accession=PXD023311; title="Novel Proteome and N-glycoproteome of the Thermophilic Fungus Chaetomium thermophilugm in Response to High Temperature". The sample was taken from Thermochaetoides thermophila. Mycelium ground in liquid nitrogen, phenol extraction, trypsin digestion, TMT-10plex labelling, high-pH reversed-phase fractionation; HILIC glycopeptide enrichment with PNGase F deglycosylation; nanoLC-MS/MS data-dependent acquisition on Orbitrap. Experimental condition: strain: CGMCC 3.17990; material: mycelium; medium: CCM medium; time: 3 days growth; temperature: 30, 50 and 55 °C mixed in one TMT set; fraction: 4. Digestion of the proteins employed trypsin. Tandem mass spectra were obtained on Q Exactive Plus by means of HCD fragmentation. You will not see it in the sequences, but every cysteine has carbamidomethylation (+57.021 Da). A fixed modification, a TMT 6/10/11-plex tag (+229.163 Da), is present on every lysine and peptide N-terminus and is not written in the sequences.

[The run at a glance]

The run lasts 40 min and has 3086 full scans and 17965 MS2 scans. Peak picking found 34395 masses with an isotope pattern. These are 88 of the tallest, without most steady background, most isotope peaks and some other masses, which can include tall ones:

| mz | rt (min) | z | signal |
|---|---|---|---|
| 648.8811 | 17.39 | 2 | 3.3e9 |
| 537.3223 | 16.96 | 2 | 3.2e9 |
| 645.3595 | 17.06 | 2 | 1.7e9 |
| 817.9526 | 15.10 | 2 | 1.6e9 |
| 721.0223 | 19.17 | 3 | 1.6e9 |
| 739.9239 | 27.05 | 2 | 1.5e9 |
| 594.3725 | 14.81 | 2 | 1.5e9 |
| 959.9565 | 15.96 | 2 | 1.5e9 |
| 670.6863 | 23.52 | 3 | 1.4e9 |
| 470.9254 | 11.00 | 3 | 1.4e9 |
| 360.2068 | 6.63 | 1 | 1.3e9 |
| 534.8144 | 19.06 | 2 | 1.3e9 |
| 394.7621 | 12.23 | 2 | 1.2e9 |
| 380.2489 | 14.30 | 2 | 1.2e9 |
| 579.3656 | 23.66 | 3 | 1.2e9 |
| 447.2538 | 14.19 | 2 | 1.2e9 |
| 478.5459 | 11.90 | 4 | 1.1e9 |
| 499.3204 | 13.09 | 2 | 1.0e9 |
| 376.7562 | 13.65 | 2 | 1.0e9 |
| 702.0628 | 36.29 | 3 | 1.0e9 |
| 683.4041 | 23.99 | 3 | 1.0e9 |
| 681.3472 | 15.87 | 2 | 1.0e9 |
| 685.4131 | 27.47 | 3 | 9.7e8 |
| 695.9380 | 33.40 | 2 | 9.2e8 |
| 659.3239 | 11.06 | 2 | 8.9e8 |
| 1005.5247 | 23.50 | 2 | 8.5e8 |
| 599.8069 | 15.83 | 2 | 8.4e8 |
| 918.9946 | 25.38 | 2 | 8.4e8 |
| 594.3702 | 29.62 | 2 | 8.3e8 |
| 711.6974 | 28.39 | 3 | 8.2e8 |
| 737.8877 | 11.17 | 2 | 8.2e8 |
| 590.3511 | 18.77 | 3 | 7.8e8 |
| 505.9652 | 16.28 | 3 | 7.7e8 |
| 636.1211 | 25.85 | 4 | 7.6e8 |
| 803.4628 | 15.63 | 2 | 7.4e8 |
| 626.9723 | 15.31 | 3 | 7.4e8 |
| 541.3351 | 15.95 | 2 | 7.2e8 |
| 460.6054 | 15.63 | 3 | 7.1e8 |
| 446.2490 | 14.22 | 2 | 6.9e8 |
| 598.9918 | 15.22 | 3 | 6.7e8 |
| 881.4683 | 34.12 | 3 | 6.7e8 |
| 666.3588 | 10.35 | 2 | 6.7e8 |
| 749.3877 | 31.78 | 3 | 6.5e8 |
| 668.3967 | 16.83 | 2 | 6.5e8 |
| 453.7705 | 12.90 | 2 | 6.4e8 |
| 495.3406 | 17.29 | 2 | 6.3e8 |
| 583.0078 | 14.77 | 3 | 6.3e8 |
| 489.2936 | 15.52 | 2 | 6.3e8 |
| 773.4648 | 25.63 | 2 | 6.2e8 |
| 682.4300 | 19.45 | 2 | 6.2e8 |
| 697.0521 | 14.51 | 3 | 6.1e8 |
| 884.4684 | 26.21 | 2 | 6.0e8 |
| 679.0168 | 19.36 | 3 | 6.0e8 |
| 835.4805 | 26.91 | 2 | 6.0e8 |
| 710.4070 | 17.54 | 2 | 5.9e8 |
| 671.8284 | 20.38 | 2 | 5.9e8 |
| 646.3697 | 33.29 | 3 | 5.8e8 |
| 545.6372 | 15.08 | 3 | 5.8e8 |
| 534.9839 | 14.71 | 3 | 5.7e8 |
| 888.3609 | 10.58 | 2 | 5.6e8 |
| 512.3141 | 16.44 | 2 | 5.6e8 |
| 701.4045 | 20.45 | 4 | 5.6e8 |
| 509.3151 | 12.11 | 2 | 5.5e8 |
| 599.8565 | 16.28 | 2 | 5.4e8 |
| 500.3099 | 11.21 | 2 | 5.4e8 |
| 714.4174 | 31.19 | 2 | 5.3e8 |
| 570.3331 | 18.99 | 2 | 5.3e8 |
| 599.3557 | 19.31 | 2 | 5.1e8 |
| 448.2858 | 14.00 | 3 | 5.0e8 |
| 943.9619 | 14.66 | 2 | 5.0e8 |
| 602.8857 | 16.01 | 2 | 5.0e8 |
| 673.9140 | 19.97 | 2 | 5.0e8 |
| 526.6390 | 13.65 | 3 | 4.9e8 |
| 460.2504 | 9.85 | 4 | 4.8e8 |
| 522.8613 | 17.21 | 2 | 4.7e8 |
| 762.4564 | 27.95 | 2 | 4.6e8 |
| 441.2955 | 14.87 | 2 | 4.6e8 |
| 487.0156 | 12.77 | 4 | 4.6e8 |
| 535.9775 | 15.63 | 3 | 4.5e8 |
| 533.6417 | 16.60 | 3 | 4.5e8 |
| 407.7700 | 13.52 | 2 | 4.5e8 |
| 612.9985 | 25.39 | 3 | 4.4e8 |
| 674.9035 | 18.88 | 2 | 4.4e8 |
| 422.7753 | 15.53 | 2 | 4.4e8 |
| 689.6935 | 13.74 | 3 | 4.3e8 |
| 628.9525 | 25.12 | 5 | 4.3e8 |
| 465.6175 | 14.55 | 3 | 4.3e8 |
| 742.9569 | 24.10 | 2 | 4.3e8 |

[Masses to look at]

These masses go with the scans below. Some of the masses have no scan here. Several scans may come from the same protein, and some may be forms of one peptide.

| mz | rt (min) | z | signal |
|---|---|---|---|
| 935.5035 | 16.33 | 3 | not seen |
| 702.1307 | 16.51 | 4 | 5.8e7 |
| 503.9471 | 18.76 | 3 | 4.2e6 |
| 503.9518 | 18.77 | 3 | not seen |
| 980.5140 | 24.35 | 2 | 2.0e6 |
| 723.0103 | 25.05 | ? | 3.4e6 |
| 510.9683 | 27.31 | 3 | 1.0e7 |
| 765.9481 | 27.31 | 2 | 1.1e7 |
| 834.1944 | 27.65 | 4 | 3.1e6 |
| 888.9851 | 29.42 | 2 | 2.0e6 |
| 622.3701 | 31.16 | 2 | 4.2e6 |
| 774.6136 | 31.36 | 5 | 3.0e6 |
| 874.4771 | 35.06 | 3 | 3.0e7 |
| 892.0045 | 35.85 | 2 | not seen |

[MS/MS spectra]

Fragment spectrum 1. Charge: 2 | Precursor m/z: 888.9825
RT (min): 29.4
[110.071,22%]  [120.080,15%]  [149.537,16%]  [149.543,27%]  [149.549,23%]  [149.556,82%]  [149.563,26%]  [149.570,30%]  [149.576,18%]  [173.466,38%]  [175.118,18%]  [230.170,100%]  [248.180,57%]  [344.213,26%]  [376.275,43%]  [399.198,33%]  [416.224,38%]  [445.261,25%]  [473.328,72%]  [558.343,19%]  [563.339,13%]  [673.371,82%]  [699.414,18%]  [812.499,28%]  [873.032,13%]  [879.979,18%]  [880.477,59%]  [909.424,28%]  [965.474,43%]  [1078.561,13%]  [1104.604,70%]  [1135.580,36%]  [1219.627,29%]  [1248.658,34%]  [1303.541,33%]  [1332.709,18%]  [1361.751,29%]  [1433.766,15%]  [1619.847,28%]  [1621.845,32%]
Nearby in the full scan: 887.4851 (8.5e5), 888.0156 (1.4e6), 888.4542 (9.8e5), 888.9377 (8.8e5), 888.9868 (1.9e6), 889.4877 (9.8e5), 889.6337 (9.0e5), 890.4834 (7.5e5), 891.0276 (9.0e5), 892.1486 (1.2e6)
Call: NTLDYELGLLPGSR
Estimated probability: 0.99
Ion assignments: y1 at 175.118 | y4 at 416.224 | y7 at 699.414 | y8 at 812.499 | y10 at 1104.604 | y11 at 1219.627 | y12 at 1332.709 | y13 at 1433.766 | b1 at 344.213 | b2 at 445.261 | b3 at 558.343 | b4 at 673.371 | b6 at 965.474 | b7 at 1078.561 | b8 at 1135.580 | b9 at 1248.658 | b10 at 1361.751 | y4-NH3 at 399.198 | parent-H2O++ at 879.979 | parent-NH3++ at 880.477 | intact tag at 230.170

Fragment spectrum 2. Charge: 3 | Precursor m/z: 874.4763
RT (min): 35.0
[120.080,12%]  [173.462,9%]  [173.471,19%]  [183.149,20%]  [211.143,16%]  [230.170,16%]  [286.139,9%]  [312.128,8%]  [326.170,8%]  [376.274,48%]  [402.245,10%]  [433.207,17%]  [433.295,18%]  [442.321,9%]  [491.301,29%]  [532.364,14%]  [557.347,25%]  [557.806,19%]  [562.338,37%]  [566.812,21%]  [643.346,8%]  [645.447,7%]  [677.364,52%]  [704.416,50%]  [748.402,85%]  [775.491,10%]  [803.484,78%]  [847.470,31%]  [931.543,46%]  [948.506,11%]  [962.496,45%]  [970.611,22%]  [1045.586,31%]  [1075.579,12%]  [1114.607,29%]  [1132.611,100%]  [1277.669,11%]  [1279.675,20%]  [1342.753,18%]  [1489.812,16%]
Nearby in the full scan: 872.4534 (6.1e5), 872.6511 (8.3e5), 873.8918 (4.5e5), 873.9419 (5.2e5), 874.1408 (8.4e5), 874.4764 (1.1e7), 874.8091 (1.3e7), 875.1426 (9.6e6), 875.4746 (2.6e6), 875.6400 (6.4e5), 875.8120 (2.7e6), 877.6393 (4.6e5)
Call: LVDFVQNSPIFGLDVADADK
Estimated probability: 0.99
Ion assignments: y1 at 376.274 | y2 at 491.301 | y3 at 562.338 | y4 at 677.364 | y5 at 748.402 | y6 at 847.470 | y7 at 962.496 | y8 at 1075.579 | y10 at 1279.675 | b2 at 442.321 | b3 at 557.347 | b4 at 704.416 | b5 at 803.484 | b6 at 931.543 | b7 at 1045.586 | b8 at 1132.611 | b10 at 1342.753 | b11 at 1489.812 | b8-H2O at 1114.607 | a5 at 775.491 | internal-PI-CO at 183.149 | internal-PI at 211.143 | internal-GLD at 286.139 | internal-FGLD at 433.207 | internal-PIFGLD at 643.346 | immonium F at 120.080 | intact tag at 230.170

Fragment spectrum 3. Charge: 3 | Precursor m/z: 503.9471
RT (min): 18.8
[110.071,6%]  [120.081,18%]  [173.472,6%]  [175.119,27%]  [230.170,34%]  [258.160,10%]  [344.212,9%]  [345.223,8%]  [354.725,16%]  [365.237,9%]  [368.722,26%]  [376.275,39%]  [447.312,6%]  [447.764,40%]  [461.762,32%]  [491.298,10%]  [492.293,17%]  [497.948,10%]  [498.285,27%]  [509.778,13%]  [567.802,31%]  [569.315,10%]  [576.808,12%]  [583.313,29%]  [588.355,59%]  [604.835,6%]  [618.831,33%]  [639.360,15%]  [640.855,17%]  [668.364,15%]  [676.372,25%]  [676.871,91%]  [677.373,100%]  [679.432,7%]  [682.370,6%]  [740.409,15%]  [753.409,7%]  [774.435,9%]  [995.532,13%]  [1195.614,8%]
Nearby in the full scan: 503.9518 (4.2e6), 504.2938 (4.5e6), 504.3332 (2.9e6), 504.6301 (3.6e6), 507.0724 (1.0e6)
Call: ERPSATFFAVR
Estimated probability: 0.90
Ion assignments: y1 at 175.119 | y3 at 345.223 | y4 at 492.293 | y5 at 639.360 | y6 at 740.409 | y9 at 995.532 | b2++ at 258.160 | b7++ at 509.778 | b8++ at 583.313 | b9++ at 618.831 | b10++ at 668.364 | y10-NH3++ at 567.802 | b2-NH3 at 498.285 | b4-NH3 at 682.370 | b5-NH3 at 753.409 | parent-H2O+++ at 497.948 | immonium F at 120.081 | intact tag at 230.170

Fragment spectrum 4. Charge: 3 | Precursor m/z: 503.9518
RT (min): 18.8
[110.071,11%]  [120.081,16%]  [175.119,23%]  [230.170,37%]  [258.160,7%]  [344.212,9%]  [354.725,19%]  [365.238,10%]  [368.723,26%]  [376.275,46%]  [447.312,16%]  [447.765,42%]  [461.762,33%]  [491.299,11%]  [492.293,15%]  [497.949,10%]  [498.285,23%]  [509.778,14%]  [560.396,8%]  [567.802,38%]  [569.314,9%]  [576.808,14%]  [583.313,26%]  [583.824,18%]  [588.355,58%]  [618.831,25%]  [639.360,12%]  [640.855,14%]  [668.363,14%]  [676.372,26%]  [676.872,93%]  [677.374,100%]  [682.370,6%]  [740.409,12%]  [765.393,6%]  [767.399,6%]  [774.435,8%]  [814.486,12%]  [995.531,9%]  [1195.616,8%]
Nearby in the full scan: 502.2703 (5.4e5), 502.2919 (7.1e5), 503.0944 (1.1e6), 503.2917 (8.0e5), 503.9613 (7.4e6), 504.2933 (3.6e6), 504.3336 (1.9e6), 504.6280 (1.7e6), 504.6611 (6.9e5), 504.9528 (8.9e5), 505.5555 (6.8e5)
The same precursor as scan 3 and at about the same time. Shared peaks include scan 3's b8++, b9++, b10++, y1, y4, y5, y6 and y9.
Call: ERPSATFFAVR
Estimated probability: 0.99
Ion assignments: y1 at 175.119 | y4 at 492.293 | y5 at 639.360 | y6 at 740.409 | y9 at 995.531 | b2++ at 258.160 | b7++ at 509.778 | b8++ at 583.313 | b9++ at 618.831 | b10++ at 668.363 | y10-NH3++ at 567.802 | b2-NH3 at 498.285 | b4-NH3 at 682.370 | parent-H2O+++ at 497.949 | immonium F at 120.081 | intact tag at 230.170

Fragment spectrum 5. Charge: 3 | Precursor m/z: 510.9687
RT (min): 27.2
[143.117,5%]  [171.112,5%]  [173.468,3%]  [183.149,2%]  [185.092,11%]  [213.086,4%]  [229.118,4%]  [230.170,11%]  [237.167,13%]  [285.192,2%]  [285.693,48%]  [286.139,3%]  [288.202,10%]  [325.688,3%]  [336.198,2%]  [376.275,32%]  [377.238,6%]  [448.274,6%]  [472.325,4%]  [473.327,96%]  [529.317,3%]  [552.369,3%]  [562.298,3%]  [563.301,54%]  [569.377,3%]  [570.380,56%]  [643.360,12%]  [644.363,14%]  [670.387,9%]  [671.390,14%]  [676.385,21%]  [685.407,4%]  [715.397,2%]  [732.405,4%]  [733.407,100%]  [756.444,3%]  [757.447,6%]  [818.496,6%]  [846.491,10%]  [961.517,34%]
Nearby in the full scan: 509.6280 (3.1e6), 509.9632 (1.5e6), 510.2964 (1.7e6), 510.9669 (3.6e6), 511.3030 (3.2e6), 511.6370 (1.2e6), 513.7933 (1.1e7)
Call: FADLGIDPPK
Estimated probability: 0.99
Ion assignments: y1 at 376.275 | y2 at 473.327 | y2++ at 237.167 | y3 at 570.380 | y3++ at 285.693 | y4 at 685.407 | b1 at 377.238 | b2 at 448.274 | b3 at 563.301 | b4 at 676.385 | b5 at 733.407 | b6 at 846.491 | b7 at 961.517 | y3-H2O at 552.369 | b5-H2O at 715.397 | a6 at 818.496 | internal-LG-CO at 143.117 | internal-LG at 171.112 | internal-DP-CO at 185.092 | internal-DP at 213.086 | internal-DL at 229.118 | internal-DLG at 286.139 | intact tag at 230.170
Likely also present: LGENLTPLGDLR (3+, m/z 509.63): y2 at 288.202 | b3 at 529.317 | b4 at 643.360 | y6 at 670.387 | b5 at 756.444

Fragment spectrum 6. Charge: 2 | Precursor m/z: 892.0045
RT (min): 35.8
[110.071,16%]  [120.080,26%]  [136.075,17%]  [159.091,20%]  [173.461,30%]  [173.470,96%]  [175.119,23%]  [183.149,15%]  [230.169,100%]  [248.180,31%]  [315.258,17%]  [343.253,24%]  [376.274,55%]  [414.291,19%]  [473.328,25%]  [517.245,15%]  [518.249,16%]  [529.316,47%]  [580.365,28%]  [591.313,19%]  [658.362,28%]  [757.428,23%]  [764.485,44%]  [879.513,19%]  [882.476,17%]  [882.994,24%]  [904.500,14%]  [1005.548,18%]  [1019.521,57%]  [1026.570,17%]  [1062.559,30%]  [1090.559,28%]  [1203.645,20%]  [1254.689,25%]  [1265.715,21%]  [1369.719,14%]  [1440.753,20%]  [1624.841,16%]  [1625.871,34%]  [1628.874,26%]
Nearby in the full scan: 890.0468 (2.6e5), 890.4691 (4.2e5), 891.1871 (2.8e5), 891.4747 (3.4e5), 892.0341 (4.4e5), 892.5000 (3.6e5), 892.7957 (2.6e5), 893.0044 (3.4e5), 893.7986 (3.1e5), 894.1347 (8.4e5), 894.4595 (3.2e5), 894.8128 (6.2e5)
Call: IAN[+0.9840]EVFDALGFK
Estimated probability: 0.99
Ion assignments: y1 at 376.274 | y3 at 580.365 | y5 at 764.485 | y6 at 879.513 | y9 at 1254.689 | y10 at 1369.719 | y11 at 1440.753 | b1 at 343.253 | b2 at 414.291 | b3 at 529.316 | b4 at 658.362 | b5 at 757.428 | b6 at 904.500 | b7 at 1019.521 | b8 at 1090.559 | b9 at 1203.645 | a1 at 315.258 | a8 at 1062.559 | parent-H2O++ at 882.994 | immonium F at 120.080 | intact tag at 230.169

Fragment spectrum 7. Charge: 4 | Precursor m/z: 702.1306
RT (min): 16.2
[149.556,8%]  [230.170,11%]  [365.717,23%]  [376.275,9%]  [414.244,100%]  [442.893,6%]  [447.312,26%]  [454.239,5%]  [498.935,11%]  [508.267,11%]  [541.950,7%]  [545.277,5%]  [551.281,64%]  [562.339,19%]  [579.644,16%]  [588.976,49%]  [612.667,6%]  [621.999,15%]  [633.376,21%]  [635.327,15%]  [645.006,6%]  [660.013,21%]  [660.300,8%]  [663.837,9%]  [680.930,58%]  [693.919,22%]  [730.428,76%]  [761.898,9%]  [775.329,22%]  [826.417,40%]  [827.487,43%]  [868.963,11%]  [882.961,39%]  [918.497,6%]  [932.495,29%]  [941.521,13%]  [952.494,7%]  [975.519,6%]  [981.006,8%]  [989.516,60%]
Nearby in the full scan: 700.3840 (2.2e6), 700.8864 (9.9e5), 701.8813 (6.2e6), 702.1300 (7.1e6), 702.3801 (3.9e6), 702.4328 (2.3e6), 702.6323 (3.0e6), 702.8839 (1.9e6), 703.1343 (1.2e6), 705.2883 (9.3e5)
Call: EGEDDHKGPVELVNPPADAK picked at isotope +1
Estimated probability: 0.99
Ion assignments: y1 at 376.275 | y2 at 447.312 | y3 at 562.339 | y4 at 633.376 | y5 at 730.428 | y5++ at 365.717 | y6 at 827.487 | y6++ at 414.244 | y7 at 941.521 | b3 at 545.277 | b4 at 660.300 | b5 at 775.329 | b7++ at 635.327 | b8++ at 663.837 | b8+++ at 442.893 | b10++ at 761.898 | b10+++ at 508.267 | b11++ at 826.417 | b11+++ at 551.281 | b12++ at 882.961 | b12+++ at 588.976 | b13++ at 932.495 | b13+++ at 621.999 | b14++ at 989.516 | b14+++ at 660.013 | b14-NH3++ at 981.006 | intact tag at 230.170

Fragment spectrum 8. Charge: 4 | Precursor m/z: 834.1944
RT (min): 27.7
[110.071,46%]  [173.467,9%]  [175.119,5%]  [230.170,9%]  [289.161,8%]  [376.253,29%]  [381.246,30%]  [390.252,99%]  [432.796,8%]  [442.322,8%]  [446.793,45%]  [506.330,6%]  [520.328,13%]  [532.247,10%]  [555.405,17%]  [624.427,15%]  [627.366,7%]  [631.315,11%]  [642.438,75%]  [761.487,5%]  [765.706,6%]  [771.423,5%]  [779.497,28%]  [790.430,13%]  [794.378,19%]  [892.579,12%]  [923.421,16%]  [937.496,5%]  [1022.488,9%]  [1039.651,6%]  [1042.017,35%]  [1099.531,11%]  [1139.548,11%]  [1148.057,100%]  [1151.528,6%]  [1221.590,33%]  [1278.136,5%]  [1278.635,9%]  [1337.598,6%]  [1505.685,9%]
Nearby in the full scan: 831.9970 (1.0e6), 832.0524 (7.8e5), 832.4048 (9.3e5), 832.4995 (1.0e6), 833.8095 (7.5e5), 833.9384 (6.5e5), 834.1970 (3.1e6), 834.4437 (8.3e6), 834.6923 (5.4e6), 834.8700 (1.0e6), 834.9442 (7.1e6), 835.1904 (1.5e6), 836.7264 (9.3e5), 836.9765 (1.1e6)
Call: VLISHLFPDGKYPAGEEVEYVNENR
Estimated probability: 0.99
Ion assignments: y1 at 175.119 | y2 at 289.161 | y4 at 532.247 | y5 at 631.315 | y6 at 794.378 | y7 at 923.421 | y8 at 1022.488 | y9 at 1151.528 | y11 at 1337.598 | y13 at 1505.685 | y16++ at 1042.017 | y17++ at 1099.531 | y18++ at 1148.057 | y18+++ at 765.706 | y19++ at 1221.590 | y20++ at 1278.136 | b2 at 442.322 | b3 at 555.405 | b4 at 642.438 | b5 at 779.497 | b5++ at 390.252 | b6 at 892.579 | b6++ at 446.793 | b7 at 1039.651 | b7++ at 520.328 | b17+++ at 771.423 | y18-NH3++ at 1139.548 | b4-H2O at 624.427 | b5-H2O at 761.487 | b5-H2O++ at 381.246 | internal-PDGK at 627.366 | internal-PDGKY at 790.430 | immonium H at 110.071 | intact tag at 230.170 | y20++ isotope at 1278.635

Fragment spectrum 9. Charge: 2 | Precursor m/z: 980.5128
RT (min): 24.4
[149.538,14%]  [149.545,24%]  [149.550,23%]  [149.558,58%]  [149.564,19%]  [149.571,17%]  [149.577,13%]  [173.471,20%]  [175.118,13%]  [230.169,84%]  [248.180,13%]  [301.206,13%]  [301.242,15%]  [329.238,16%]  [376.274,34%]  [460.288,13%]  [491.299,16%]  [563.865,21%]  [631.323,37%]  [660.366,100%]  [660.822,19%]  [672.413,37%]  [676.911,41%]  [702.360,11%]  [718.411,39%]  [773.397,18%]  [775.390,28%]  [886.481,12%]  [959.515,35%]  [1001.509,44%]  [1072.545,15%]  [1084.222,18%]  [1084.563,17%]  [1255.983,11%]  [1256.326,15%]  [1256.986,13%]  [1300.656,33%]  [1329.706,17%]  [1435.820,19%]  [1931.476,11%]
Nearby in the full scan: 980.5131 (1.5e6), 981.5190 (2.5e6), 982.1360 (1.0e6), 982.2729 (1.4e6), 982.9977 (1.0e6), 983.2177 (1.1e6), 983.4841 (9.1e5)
Call: AGASDAALDALN[+0.9840]AELATR
Estimated probability: 0.99
Ion assignments: y1 at 175.118 | y4 at 460.288 | y6 at 660.366 | y7 at 775.390 | y9 at 959.515 | y13 at 1329.706 | b1 at 301.206 | b5 at 631.323 | b6 at 702.360 | b7 at 773.397 | b8 at 886.481 | b9 at 1001.509 | b10 at 1072.545 | b12 at 1300.656 | intact tag at 230.169

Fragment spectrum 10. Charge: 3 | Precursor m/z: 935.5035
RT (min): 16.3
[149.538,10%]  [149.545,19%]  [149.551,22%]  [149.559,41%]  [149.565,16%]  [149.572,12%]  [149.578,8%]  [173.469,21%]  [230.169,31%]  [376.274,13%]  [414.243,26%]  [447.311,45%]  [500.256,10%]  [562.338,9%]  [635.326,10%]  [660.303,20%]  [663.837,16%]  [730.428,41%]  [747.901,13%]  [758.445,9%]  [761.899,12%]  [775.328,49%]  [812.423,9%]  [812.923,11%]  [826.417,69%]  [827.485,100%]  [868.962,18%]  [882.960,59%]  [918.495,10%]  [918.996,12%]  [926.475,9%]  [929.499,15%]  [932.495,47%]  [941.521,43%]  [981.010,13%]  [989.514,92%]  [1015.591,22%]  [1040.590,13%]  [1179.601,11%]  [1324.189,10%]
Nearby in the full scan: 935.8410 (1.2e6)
Call: EGEDDHKGPVELVNPPADAK
Estimated probability: 0.99
Ion assignments: y1 at 376.274 | y2 at 447.311 | y3 at 562.338 | y5 at 730.428 | y6 at 827.485 | y6++ at 414.243 | y7 at 941.521 | y8 at 1040.590 | y15++ at 1015.591 | b4 at 660.303 | b5 at 775.328 | b7++ at 635.326 | b8++ at 663.837 | b10++ at 761.899 | b11++ at 826.417 | b12++ at 882.960 | b13++ at 932.495 | b14++ at 989.514 | b18++ at 1179.601 | b14-NH3++ at 981.010 | parent-H2O+++ at 929.499 | intact tag at 230.169

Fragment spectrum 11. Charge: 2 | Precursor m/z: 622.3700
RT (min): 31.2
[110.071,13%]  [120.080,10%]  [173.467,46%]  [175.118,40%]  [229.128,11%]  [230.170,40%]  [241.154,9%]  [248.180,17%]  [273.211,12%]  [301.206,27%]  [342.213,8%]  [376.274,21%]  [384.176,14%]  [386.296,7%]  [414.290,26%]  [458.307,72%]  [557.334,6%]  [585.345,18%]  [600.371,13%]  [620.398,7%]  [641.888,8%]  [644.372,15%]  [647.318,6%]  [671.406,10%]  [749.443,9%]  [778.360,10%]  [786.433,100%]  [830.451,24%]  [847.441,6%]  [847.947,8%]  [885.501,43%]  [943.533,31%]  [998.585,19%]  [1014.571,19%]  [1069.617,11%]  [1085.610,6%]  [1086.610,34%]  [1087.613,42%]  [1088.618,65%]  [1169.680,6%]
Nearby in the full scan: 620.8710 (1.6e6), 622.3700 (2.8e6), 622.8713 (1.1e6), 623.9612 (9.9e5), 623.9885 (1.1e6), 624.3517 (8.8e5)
Call: ALWADVLAR
Estimated probability: 0.99
Ion assignments: y1 at 175.118 | y4 at 458.307 | y6 at 644.372 | y7 at 830.451 | y8 at 943.533 | b1 at 301.206 | b2 at 414.290 | b3 at 600.371 | b4 at 671.406 | b5 at 786.433 | b6 at 885.501 | b7 at 998.585 | b8 at 1069.617 | y2-NH3 at 229.128 | y3-NH3 at 342.213 | a1 at 273.211 | a2 at 386.296 | intact tag at 230.170

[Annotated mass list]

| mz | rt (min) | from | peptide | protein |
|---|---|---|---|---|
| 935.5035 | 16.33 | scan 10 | EGEDDHKGPVELVNPPADAK | Putative tRNA-binding protein (G0S6Y9) |
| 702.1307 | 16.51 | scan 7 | EGEDDHKGPVELVNPPADAK picked at isotope +1 | Putative tRNA-binding protein (G0S6Y9) |
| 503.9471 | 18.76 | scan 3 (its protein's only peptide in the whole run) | ERPSATFFAVR | GPI-anchored cell surface glycoprotein (G0S6L4) (rests on one peptide) |
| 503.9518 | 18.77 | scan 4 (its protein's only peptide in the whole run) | ERPSATFFAVR | GPI-anchored cell surface glycoprotein (G0S6L4) (rests on one peptide) |
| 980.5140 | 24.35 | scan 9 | AGASDAALDALN[+0.9840]AELATR | Putative tRNA-binding protein (G0S6Y9) |
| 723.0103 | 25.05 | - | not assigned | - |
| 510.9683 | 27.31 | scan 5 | FADLGIDPPK | 26S proteasome regulatory subunit 7 homolog (G0SBR1) |
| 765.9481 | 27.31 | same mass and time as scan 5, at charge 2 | FADLGIDPPK | 26S proteasome regulatory subunit 7 homolog (G0SBR1) |
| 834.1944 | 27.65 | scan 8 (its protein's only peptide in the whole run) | VLISHLFPDGKYPAGEEVEYVNENR | Methionine aminopeptidase 2 (G0SEA9) (rests on one peptide) |
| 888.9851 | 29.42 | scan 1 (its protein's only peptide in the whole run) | NTLDYELGLLPGSR | Uncharacterized protein (G0S6P3) (rests on one peptide) |
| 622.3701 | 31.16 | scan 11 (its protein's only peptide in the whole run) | ALWADVLAR | Pentatricopeptide repeat-containing protein (G0SFP2) (rests on one peptide) |
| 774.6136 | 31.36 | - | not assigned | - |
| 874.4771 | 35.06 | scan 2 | LVDFVQNSPIFGLDVADADK | Putative tRNA-binding protein (G0S6Y9) |
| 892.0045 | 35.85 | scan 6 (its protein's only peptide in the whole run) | IAN[+0.9840]EVFDALGFK | Histidine--tRNA ligase, mitochondrial (G0SCM8) (rests on one peptide) |

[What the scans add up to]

- Scans 2, 7, 9 and 10: 3 peptides of Putative tRNA-binding protein (CTHT_0035530, G0S6Y9, Chaetomium thermophilum). These scans cover residues 29-46, 89-108 and 309-328 of its 406 residues.